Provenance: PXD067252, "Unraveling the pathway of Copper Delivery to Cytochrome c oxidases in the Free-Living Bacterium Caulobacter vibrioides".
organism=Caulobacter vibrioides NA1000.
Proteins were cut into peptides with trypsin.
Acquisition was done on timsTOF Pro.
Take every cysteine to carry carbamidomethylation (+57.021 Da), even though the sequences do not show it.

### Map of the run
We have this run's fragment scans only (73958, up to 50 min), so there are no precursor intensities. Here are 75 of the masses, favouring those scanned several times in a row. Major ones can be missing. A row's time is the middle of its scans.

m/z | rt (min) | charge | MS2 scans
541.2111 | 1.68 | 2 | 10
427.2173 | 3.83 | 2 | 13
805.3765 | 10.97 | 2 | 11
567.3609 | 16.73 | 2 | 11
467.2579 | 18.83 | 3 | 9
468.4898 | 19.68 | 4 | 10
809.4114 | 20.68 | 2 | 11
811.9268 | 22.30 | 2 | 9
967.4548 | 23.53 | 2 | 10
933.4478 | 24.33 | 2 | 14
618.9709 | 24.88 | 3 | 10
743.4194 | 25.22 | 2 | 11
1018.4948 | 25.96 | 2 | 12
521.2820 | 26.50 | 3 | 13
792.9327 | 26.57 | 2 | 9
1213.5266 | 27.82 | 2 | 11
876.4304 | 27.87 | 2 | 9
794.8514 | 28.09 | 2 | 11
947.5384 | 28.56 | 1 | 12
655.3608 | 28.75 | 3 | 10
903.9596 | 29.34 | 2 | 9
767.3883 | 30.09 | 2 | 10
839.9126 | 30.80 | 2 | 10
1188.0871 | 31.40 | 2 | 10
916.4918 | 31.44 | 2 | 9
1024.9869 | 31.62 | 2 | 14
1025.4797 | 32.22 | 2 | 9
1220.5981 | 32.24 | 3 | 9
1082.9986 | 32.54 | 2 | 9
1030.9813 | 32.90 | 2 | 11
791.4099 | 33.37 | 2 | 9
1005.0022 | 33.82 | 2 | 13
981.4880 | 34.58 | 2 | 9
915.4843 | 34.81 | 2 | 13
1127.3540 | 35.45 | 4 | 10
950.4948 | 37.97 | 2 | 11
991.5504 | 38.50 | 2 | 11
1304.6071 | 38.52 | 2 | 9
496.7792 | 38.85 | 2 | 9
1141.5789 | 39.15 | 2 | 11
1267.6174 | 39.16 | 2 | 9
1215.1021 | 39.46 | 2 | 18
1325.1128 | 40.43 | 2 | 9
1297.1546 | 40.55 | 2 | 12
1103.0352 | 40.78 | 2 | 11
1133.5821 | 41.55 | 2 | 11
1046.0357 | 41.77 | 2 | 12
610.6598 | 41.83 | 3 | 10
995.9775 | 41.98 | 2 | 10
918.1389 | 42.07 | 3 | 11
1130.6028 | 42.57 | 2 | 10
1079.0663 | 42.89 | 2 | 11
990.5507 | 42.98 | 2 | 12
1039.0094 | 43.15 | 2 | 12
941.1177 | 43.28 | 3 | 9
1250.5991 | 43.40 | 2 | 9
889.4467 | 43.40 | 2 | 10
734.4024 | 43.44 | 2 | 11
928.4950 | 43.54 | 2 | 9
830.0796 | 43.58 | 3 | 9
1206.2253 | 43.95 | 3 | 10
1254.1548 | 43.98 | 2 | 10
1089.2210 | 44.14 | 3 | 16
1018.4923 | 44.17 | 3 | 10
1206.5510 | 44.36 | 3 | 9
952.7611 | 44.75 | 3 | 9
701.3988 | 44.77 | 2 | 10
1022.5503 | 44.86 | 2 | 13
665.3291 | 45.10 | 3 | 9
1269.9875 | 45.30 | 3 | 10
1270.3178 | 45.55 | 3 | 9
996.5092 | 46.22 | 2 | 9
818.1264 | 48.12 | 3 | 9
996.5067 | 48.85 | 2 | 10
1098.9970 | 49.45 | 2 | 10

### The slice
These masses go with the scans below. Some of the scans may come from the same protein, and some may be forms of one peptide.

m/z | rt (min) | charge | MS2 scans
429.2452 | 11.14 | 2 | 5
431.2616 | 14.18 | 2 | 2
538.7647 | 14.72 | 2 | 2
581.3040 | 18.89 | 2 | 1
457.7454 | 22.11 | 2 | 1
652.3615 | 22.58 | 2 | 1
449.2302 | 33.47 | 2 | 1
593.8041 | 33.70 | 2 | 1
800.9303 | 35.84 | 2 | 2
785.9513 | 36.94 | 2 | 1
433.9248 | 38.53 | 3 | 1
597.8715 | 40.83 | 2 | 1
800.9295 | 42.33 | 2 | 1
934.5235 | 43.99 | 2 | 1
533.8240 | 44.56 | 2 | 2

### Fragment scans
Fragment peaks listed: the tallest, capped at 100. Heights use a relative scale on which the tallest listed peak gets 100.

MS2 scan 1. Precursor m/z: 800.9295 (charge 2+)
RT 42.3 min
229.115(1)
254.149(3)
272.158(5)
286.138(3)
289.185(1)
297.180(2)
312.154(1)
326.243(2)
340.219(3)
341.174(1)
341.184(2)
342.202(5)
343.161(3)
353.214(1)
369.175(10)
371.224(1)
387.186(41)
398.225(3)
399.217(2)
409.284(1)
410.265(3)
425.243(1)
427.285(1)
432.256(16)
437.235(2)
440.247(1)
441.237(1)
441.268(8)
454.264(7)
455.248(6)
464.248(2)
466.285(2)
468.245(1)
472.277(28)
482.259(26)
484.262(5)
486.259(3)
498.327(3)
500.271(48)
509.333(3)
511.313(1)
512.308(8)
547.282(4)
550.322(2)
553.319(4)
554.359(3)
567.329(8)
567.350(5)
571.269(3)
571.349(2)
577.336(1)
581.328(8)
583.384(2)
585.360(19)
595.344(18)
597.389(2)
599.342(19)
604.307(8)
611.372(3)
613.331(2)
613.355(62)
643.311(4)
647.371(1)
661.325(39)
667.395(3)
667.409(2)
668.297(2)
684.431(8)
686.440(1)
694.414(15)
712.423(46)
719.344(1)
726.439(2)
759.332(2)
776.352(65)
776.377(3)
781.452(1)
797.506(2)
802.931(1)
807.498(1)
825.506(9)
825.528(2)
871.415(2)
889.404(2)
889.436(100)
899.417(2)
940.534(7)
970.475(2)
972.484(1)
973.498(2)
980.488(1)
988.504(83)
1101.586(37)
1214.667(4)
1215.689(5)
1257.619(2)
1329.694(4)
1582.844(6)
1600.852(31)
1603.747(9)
Leading candidate: TGLDLLVIDGGDGTVR [99%]
Peak identities: 254.149 [b3-H2O+]; 272.158 [b3+]; 286.138 [int GLD]; 326.243 [int LLV]; 342.202 [int LDL]; 343.161 [int IDGG]; 369.175 [b4-H2O+]; 387.186 [b4+]; 432.256 [y4+]; 441.268 [int DLLV]; 472.277 [a5+]; 482.259 [b5-H2O+]; 500.271 [b5+]; 547.282 [y5+]; 585.360 [a6+]; 595.344 [b6-H2O+]; 604.307 [y6+]; 613.355 [b6+]; 643.311 [y7-H2O+]; 661.325 [y7+]; 684.431 [a7+]; 694.414 [b7-H2O+]; 712.423 [b7+]; 759.332 [y8-NH3+]; 776.352 [y8+]; 797.506 [a8+]; 807.498 [b8-H2O+]; 825.506 [b8+]; 889.436 [y9+]; 940.534 [b9+]; 988.504 [y10+]; 1101.586 [y11+]; 1214.667 [y12+]; 1329.694 [y13+]; 1600.852 [precursor+]

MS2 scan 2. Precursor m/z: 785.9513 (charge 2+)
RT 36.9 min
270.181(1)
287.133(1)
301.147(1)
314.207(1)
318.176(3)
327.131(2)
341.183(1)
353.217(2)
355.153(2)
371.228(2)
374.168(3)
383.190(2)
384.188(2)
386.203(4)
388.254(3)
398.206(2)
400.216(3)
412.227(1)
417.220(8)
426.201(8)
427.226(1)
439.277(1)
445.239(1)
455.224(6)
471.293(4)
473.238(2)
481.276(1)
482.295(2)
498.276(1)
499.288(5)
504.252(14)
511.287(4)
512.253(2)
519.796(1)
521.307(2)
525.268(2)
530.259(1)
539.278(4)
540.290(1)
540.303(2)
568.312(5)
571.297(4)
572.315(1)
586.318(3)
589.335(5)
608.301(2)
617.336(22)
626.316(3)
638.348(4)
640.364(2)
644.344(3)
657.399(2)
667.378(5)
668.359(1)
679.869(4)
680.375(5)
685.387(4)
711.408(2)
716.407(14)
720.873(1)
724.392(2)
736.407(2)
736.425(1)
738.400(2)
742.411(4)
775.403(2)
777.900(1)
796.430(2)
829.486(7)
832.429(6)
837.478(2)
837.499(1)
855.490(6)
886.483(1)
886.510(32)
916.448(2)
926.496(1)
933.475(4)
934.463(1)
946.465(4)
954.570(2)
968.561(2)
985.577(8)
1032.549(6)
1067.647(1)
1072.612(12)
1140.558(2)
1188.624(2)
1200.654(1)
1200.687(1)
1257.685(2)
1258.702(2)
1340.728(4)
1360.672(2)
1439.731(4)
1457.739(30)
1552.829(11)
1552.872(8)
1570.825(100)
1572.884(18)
Leading candidate: VLTGQSVGLVLSGGGAR [99%]
Peak identities: 270.181 [int VGL]; 287.133 [int TGQ]; 314.207 [b3+]; 353.217 [b4-H2O+]; 371.228 [b4+]; 374.168 [int TGQS]; 400.216 [int LTGQ]; 417.220 [y5+]; 471.293 [a5+]; 481.276 [b5-H2O+]; 499.288 [b5+]; 504.252 [y6+]; 568.312 [b6-H2O+]; 586.318 [b6+]; 617.336 [y7+]; 667.378 [b7-H2O+]; 668.359 [b7-NH3+]; 679.869 [y15++]; 680.375 [y15++ iso1]; 685.387 [b7+]; 716.407 [y8+]; 724.392 [b8-H2O+]; 736.407 [y16++]; 742.411 [b8+]; 829.486 [y9+]; 837.478 [b9-H2O+]; 855.490 [b9+]; 886.510 [y10+]; 954.570 [b10+]; 968.561 [y11-NH3+]; 985.577 [y11+]; 1067.647 [b11+]; 1072.612 [y12+]; 1200.654 [y13+]; 1257.685 [y14+]; 1340.728 [y15-H2O+]
Another precursor seems to contribute: IPGDGVVTGWGTINGK, 2+, precursor 785.91. Ions: 318.176 [y3+]; 383.190 [b4+]; 539.278 [b6+]; 638.348 [b7+]; 832.429 [y8+]; 933.475 [y9+]; 1032.549 [y10+]; 1457.739 [y15+]

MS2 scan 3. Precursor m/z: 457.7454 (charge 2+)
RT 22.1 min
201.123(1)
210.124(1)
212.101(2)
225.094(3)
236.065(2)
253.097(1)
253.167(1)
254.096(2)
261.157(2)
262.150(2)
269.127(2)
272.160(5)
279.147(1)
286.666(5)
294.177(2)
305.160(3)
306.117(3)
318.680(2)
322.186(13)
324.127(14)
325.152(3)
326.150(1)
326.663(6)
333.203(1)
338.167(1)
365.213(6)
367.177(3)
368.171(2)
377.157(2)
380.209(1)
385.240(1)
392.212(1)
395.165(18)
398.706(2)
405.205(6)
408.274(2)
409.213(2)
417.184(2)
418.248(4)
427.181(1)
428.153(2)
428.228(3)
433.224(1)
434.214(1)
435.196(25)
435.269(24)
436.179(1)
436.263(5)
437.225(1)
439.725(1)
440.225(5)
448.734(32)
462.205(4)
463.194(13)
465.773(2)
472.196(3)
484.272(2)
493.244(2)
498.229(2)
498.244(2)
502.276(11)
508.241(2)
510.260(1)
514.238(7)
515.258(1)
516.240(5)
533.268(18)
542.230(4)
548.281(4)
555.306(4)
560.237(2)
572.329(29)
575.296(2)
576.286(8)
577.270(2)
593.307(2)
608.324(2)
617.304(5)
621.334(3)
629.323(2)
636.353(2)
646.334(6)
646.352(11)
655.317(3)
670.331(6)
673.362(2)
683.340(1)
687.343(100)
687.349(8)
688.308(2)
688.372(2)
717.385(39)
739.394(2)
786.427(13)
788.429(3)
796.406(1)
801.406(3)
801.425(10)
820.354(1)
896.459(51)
Leading candidate: QVDHLFR [98%]
Peak identities: 210.124 [b2-H2O+]; 286.666 [y4++]; 305.160 [y2-NH3+]; 322.186 [y2+]; 325.152 [b3-H2O+]; 418.248 [y3-NH3+]; 435.269 [y3+]; 448.734 [precursor-H2O++]; 462.205 [b4-H2O+]; 463.194 [b4-NH3+]; 555.306 [y4-NH3+]; 572.329 [y4+]; 575.296 [b5-H2O+]; 576.286 [b5-NH3+]; 593.307 [b5+]; 670.331 [y5-NH3+]; 687.349 [y5+]; 786.427 [y6+]

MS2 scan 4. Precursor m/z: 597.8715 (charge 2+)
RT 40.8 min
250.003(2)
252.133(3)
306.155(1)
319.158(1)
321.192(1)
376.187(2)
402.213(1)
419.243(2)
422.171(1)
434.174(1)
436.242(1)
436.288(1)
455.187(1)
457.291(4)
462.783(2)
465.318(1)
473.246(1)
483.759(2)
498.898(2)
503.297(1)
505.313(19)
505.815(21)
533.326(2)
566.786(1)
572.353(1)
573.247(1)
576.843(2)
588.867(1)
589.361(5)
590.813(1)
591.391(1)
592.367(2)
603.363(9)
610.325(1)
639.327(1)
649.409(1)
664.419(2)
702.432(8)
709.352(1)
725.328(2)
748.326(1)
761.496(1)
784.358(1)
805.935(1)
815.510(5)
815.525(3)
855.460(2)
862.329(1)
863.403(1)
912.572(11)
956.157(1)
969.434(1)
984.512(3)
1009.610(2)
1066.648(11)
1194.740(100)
Leading candidate: KGPPIVALLMR [99%]
Peak identities: 252.133 [int GPP]; 306.155 [y2+]; 402.213 [y3-NH3+]; 419.243 [y3+]; 436.288 [b9-H2O++]; 505.313 [y9++]; 505.815 [y9++ iso1]; 588.867 [precursor-H2O++]; 589.361 [precursor-NH3++]; 603.363 [y5+]; 702.432 [y6+]; 815.510 [y7+]; 912.572 [y8+]; 1009.610 [y9+]; 1066.648 [y10+]; 1194.740 [precursor+]

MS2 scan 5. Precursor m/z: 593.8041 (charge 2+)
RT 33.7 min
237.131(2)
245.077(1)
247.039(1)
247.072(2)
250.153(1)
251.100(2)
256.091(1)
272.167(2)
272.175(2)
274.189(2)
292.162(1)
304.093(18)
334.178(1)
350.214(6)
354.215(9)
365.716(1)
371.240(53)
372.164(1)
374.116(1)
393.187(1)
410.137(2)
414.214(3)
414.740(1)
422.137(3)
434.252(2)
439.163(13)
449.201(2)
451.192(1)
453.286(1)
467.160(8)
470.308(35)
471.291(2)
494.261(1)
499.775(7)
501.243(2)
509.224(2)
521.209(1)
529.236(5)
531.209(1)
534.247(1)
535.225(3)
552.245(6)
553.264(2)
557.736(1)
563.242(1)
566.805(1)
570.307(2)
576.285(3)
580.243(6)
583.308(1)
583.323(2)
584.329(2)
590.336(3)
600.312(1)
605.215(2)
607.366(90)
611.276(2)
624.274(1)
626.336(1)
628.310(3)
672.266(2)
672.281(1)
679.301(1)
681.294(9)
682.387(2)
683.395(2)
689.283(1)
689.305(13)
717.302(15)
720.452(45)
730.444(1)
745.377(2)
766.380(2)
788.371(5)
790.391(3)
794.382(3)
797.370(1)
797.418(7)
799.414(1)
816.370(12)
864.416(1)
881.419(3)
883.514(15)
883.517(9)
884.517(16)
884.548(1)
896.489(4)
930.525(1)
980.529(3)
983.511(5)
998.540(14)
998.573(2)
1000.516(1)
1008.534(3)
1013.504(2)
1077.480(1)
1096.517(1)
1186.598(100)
Leading candidate: (ac)-MSNDRAVVPR [80%]
Peak identities: 272.175 [y2+]; 354.215 [y3-NH3+]; 371.240 [y3+]; 453.286 [y4-NH3+]; 470.308 [y4+]; 689.305 [a6+]; 717.302 [b6+]; 788.371 [a7+]; 816.370 [b7+]; 1186.598 [precursor+]

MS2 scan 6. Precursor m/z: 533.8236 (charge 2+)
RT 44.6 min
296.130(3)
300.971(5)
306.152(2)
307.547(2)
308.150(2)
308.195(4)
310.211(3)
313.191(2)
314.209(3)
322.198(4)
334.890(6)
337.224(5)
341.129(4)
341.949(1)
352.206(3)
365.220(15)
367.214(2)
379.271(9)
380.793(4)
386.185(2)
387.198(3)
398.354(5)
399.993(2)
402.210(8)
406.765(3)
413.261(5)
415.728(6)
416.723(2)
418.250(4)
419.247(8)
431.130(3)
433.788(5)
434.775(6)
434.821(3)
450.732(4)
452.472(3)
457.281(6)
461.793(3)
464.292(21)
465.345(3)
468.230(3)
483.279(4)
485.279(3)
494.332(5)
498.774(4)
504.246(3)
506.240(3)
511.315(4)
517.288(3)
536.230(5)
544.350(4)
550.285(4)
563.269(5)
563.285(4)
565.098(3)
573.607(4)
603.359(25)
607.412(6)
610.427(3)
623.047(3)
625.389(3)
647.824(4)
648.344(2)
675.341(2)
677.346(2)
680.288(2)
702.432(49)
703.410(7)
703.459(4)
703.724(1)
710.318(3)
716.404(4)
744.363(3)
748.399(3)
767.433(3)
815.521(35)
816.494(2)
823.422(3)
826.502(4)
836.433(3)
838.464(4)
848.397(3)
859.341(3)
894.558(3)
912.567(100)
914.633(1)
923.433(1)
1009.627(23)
Relative to scan 4, the neutral mass is about 128.10 Da lighter. Shared peaks include scan 4's y3+, y5+, y6+, y7+, y8+ and y9+.
Leading candidate: GPPIVALLMR [99%]
Peak identities: 337.224 [a4+]; 365.220 [b4+]; 402.210 [y3-NH3+]; 419.247 [y3+]; 464.292 [b5+]; 603.359 [y5+]; 702.432 [y6+]; 815.521 [y7+]; 912.567 [y8+]; 1009.627 [y9+]

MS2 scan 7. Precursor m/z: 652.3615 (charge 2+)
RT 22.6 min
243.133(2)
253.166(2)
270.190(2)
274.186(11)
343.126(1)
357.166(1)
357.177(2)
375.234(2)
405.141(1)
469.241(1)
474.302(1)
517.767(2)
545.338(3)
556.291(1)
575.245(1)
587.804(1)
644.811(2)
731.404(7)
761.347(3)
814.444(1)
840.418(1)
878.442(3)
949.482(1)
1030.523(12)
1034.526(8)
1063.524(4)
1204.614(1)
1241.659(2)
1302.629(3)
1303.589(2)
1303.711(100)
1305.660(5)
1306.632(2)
Leading candidate: IRPPGPAPEDVR [90%]
Peak identities: 253.166 [b2-NH3+]; 270.190 [b2+]; 274.186 [y2+]; 469.241 [y9++]; 517.767 [y10++]; 556.291 [b11-H2O++]; 840.418 [y8+]; 1030.523 [b10+]; 1034.526 [y10+]; 1303.711 [precursor+]
Another precursor seems to contribute: LENAM(ox)GEAVISR, 2+, precursor 653.33. Ions: 243.133 [b2+]; 357.177 [b3+]; 375.234 [y3+]; 474.302 [y4+]; 545.338 [y5+]; 575.245 [b5+]; 731.404 [y7+]; 878.442 [y8+]

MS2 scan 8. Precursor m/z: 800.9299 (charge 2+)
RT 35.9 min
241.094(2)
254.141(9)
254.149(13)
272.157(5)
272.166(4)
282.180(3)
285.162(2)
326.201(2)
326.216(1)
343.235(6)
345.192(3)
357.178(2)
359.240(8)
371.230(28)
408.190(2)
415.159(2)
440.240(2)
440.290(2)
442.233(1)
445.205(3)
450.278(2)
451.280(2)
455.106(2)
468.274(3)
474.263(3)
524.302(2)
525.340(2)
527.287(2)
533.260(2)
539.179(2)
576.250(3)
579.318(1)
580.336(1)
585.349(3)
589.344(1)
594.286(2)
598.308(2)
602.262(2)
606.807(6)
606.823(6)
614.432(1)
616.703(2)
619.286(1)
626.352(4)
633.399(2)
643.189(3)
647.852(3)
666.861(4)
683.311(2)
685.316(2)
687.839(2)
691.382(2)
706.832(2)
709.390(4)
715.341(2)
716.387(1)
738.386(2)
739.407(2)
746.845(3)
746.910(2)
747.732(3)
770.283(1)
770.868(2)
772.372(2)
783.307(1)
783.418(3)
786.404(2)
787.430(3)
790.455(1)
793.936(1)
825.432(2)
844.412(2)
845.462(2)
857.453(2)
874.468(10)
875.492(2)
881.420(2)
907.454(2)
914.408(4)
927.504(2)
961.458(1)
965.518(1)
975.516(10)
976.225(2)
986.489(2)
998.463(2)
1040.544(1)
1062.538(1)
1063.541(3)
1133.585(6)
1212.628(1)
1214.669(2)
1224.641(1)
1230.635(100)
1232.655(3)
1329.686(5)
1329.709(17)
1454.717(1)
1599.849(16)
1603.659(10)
Leading candidate: ATVVPASTSAEDILAR [99%]
Peak identities: 254.149 [b3-H2O+]; 272.157 [b3+]; 343.235 [a4+]; 357.178 [int PAST]; 359.240 [y3+]; 371.230 [b4+]; 440.290 [a5+]; 450.278 [b5-H2O+]; 468.274 [b5+]; 606.807 [y12-H2O++]; 626.352 [b7+]; 709.390 [b8-H2O+]; 716.387 [y6+]; 787.430 [y7+]; 857.453 [y8-NH3+]; 874.468 [y8+]; 975.516 [y9+]; 1062.538 [y10+]; 1133.585 [y11+]; 1212.628 [y12-H2O+]; 1230.635 [y12+]; 1329.709 [y13+]

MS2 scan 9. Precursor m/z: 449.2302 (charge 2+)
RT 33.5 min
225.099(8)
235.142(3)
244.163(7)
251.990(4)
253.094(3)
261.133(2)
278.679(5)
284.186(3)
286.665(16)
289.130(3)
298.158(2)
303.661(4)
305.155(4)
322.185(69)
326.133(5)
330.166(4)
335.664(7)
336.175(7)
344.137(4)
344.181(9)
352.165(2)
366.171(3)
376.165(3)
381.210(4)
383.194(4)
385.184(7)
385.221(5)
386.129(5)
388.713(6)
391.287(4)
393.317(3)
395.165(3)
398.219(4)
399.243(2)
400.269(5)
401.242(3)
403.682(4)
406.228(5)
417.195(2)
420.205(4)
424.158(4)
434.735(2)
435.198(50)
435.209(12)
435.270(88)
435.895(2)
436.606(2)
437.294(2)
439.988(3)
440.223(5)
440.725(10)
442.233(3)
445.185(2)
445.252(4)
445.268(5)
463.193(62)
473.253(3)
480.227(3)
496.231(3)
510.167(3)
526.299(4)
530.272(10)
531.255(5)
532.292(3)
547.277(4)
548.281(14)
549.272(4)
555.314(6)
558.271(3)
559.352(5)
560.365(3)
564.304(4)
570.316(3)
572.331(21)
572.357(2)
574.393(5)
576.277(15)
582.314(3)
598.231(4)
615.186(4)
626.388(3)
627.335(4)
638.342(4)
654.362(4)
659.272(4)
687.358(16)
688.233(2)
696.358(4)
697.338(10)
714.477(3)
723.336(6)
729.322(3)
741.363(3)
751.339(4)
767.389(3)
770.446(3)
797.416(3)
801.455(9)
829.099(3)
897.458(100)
Relative to scan 3, this peptide measures about 17.03 Da lighter. Recurring here: that scan's y2+, y3+, y4+, y4++ and y5+. Shifted by that mass: that scan's b5+ to 576.277.
Leading candidate: (pyro)-QVDHLFR [98%]
Peak identities: 225.099 [int DH-CO]; 253.094 [int DH]; 286.665 [y4++]; 305.155 [y2-NH3+]; 322.185 [y2+]; 326.133 [b3+]; 335.664 [y5-NH3++]; 344.181 [y5++]; 398.219 [int HLF]; 435.198 [a4+]; 435.270 [y3+]; 440.223 [precursor-H2O++]; 440.725 [precursor-NH3++]; 445.185 [b4-H2O+]; 463.193 [b4+]; 548.281 [a5+]; 555.314 [y4-NH3+]; 558.271 [b5-H2O+]; 572.331 [y4+]; 576.277 [b5+]; 687.358 [y5+]; 723.336 [b6+]; 897.458 [precursor+]

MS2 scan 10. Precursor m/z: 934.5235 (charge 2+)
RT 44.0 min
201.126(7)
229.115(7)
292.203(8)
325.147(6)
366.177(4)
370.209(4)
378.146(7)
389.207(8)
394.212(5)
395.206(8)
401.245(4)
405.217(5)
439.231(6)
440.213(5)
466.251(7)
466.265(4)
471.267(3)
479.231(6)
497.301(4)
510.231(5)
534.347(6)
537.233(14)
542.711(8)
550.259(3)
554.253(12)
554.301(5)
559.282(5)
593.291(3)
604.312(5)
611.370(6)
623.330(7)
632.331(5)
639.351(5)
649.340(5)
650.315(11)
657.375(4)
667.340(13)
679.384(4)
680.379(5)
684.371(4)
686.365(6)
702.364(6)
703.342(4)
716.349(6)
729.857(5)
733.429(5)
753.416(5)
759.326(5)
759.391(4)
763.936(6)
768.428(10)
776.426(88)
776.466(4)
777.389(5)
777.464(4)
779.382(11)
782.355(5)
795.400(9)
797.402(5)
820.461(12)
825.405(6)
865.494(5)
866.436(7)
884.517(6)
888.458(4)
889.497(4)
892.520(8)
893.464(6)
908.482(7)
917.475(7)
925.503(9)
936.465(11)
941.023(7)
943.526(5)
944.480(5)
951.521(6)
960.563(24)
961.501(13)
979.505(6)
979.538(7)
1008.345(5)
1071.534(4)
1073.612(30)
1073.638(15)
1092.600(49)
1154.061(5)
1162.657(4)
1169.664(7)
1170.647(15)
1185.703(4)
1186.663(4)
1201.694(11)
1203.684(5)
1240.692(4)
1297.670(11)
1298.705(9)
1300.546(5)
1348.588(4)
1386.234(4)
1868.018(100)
Leading candidate: IDGGPNLQLAIPNVTFAK [90%]
Peak identities: 201.126 [a2+]; 229.115 [b2+]; 325.147 [b4-H2O+]; 440.213 [b5+]; 466.265 [y4+]; 537.233 [b6-NH3+]; 554.253 [b6+]; 649.340 [b7-H2O+]; 650.315 [b7-NH3+]; 667.340 [b7+]; 679.384 [y6+]; 759.391 [y7-NH3+]; 776.426 [y7+]; 777.389 [b8-H2O+]; 795.400 [b8+]; 820.461 [y16++]; 889.497 [y8+]; 908.482 [b9+]; 925.503 [precursor-H2O++]; 943.526 [y9-NH3+]; 951.521 [a10+]; 960.563 [y9+]; 961.501 [b10-H2O+]; 979.505 [b10+]; 1073.638 [y10+]; 1092.600 [b11+]; 1201.694 [y11+]; 1868.018 [precursor+]

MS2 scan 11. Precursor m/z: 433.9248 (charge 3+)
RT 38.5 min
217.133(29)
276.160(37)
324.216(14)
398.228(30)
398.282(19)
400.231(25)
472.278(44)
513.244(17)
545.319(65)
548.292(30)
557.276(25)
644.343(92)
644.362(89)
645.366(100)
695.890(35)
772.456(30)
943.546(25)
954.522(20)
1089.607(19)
Leading candidate: LPFGLKPFGAPR [90%]
Peak identities: 400.231 [y4+]; 545.319 [y10++]; 644.343 [y6+]; 772.456 [y7+]; 1089.607 [y10+]

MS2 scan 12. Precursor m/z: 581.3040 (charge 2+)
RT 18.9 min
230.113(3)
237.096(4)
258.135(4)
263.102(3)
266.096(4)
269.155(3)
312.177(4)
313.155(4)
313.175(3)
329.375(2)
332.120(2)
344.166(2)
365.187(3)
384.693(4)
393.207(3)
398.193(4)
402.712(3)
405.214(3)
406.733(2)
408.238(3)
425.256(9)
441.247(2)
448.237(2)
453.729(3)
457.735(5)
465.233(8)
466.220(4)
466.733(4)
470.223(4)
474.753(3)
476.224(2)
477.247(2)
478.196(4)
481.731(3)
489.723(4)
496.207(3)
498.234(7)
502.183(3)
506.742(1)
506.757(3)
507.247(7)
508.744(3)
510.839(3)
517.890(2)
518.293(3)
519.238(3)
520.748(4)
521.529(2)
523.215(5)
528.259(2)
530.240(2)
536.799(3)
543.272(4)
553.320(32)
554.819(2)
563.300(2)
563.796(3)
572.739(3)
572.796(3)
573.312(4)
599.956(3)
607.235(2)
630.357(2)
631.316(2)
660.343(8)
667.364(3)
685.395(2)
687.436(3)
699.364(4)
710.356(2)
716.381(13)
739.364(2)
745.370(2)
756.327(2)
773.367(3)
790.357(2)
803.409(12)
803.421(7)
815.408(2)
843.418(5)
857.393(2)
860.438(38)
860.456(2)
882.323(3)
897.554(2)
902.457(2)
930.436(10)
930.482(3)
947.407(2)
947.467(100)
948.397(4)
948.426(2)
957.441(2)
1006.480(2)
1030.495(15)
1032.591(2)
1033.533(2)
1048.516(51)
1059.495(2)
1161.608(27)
Leading candidate: LTSGSYQLHR [99%]
Peak identities: 312.177 [y2+]; 393.207 [y6-H2O++]; 405.214 [int YQL]; 408.238 [y3-NH3+]; 425.256 [y3+]; 465.233 [y8-H2O++]; 553.320 [y4+]; 572.796 [precursor-NH3++]; 716.381 [y5+]; 803.421 [y6+]; 843.418 [y7-NH3+]; 860.438 [y7+]; 930.436 [y8-NH3+]; 947.467 [y8+]; 1030.495 [y9-H2O+]; 1048.516 [y9+]

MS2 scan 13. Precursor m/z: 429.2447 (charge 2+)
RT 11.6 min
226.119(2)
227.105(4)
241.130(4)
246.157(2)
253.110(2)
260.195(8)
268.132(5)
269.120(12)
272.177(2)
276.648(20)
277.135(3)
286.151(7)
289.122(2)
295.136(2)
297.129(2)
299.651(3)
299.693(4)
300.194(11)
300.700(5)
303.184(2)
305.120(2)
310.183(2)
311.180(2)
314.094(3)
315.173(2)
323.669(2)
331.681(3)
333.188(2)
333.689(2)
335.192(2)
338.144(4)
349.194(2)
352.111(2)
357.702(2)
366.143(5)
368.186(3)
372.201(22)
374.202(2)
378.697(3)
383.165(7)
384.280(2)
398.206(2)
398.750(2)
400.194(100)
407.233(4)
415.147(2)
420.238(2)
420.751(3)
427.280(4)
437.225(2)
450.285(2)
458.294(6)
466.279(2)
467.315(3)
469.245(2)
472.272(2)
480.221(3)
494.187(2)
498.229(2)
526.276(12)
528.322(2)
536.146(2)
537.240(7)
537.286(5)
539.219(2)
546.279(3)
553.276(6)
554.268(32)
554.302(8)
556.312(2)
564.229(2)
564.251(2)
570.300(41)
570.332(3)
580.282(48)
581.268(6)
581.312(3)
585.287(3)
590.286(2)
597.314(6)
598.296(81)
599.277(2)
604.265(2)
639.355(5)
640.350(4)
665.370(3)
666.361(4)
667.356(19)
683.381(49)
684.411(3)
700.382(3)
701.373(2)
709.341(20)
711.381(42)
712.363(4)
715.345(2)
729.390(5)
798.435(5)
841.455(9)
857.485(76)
Leading candidate: RENPTIK [85%]
Peak identities: 260.195 [y2+]; 269.120 [b2-NH3+]; 286.151 [b2+]; 299.651 [b5++]; 372.201 [a3+]; 383.165 [b3-NH3+]; 400.194 [b3+]; 420.238 [precursor-H2O++]; 458.294 [y4+]; 480.221 [b4-NH3+]; 570.300 [a5+]; 580.282 [b5-H2O+]; 581.268 [b5-NH3+]; 598.296 [b5+]; 683.381 [y6-H2O+]; 701.373 [y6+]; 711.381 [b6+]; 857.485 [precursor+]

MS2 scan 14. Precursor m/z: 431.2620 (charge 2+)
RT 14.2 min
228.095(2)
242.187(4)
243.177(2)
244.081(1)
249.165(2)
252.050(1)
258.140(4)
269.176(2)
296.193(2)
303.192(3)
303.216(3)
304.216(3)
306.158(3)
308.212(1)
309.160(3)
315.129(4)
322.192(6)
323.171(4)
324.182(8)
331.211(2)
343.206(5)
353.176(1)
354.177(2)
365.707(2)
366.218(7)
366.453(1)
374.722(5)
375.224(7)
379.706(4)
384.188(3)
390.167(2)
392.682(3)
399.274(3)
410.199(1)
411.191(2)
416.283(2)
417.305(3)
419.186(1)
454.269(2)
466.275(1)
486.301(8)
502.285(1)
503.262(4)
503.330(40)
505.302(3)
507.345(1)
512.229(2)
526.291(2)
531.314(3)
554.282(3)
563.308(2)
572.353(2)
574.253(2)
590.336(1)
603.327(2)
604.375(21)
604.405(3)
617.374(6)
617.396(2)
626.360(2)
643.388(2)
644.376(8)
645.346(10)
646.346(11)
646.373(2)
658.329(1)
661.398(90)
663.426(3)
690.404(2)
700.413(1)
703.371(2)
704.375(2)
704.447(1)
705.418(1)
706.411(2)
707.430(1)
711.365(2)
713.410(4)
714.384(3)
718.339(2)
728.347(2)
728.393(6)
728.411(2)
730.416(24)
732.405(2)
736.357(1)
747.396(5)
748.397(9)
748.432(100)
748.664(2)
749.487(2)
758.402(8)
Leading candidate: LSGTSLKR [99%]
Peak identities: 242.187 [int LK]; 258.140 [b3+]; 303.216 [y2+]; 322.192 [y6-H2O++]; 365.707 [y7-H2O++]; 374.722 [y7++]; 399.274 [y3-NH3+]; 486.301 [y4-NH3+]; 503.330 [y4+]; 604.375 [y5+]; 643.388 [y6-H2O+]; 644.376 [y6-NH3+]; 661.398 [y6+]; 730.416 [y7-H2O+]; 748.432 [y7+]

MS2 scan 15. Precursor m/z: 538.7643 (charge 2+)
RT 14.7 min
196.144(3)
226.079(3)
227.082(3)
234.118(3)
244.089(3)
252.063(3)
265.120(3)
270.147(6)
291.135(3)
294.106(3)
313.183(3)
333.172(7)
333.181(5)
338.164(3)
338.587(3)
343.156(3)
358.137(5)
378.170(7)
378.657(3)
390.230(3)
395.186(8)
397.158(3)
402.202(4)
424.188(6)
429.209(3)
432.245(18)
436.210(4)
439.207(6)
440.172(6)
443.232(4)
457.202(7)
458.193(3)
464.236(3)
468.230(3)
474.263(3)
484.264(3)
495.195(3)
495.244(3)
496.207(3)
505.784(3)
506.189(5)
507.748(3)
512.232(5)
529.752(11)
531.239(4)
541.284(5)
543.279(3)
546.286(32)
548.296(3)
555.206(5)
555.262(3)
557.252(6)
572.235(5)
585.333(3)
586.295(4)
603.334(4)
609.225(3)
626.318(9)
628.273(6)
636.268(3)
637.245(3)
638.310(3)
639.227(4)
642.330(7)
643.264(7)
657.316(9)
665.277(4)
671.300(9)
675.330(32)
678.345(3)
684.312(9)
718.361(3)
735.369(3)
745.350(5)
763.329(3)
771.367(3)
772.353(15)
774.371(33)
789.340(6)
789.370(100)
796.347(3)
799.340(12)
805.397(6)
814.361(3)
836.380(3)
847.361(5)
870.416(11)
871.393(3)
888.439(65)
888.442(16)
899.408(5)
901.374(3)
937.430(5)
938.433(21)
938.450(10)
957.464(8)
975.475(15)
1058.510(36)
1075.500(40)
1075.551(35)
Leading candidate: TSVNENVDAK [99%]
Peak identities: 270.147 [b3-H2O+]; 333.172 [y3+]; 338.164 [y6++]; 358.137 [int NEN]; 395.186 [y7++]; 402.202 [b4+]; 432.245 [y4+]; 436.210 [y8-NH3++]; 457.202 [int VNEN]; 529.752 [precursor-H2O++]; 531.239 [b5+]; 546.286 [y5+]; 657.316 [y6-H2O+]; 675.330 [y6+]; 771.367 [y7-H2O+]; 772.353 [y7-NH3+]; 789.370 [y7+]; 870.416 [y8-H2O+]; 888.442 [y8+]; 957.464 [y9-H2O+]; 975.475 [y9+]

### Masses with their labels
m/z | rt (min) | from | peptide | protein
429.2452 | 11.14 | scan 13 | RENPTIK | Sphingosine kinase/diacylglycerol kinase-related protein (A0A0H3C600)
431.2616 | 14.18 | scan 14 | LSGTSLKR | TonB-dependent receptor (A0A0H3CCQ2)
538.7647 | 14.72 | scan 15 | TSVNENVDAK | TonB-dependent receptor (A0A0H3CCQ2)
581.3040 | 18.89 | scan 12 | LTSGSYQLHR | Hybrid CAP effector domain/patatin phospholipase protein (A0A0H3C8L6)
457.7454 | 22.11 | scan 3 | QVDHLFR | Hybrid CAP effector domain/patatin phospholipase protein (A0A0H3C8L6)
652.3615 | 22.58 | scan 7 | IRPPGPAPEDVR | Sphingosine kinase/diacylglycerol kinase-related protein (A0A0H3C600)
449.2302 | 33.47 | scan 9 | (pyro)-QVDHLFR | Hybrid CAP effector domain/patatin phospholipase protein (A0A0H3C8L6)
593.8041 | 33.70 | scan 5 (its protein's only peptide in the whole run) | (ac)-MSNDRAVVPR (uncertain) | Uncharacterized protein (A0A0H3J4C0), if the peptide is right (rests on one peptide)
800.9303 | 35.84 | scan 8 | ATVVPASTSAEDILAR | carA
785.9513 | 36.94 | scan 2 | VLTGQSVGLVLSGGGAR | Hybrid CAP effector domain/patatin phospholipase protein (A0A0H3C8L6)
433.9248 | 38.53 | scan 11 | LPFGLKPFGAPR | Sphingosine kinase/diacylglycerol kinase-related protein (A0A0H3C600)
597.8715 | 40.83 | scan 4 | KGPPIVALLMR | Hybrid CAP effector domain/patatin phospholipase protein (A0A0H3C8L6)
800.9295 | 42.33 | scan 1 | TGLDLLVIDGGDGTVR | Sphingosine kinase/diacylglycerol kinase-related protein (A0A0H3C600)
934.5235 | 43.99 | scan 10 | IDGGPNLQLAIPNVTFAK | TonB-dependent receptor (A0A0H3CCQ2)
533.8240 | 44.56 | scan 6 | GPPIVALLMR | Hybrid CAP effector domain/patatin phospholipase protein (A0A0H3C8L6)

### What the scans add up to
- Scans 1, 7, 11 and 13: 4 peptides of Sphingosine kinase/diacylglycerol kinase-related protein (CCNA_01218, A0A0H3C600). These scans cover residues 43-54, 74-89, 138-144 and 242-253 of its 330 residues.
- Scans 2, 3, 4, 6, 9 and 12: 5 peptides of Hybrid CAP effector domain/patatin phospholipase protein (CCNA_02253, A0A0H3C8L6). These scans cover residues 216-222, 293-309, 409-418 and 501-511 of its 591 residues.
- Scans 10, 14 and 15: 3 peptides of TonB-dependent receptor (CCNA_03263, A0A0H3CCQ2). These scans cover residues 70-87, 203-210 and 671-680 of its 937 residues.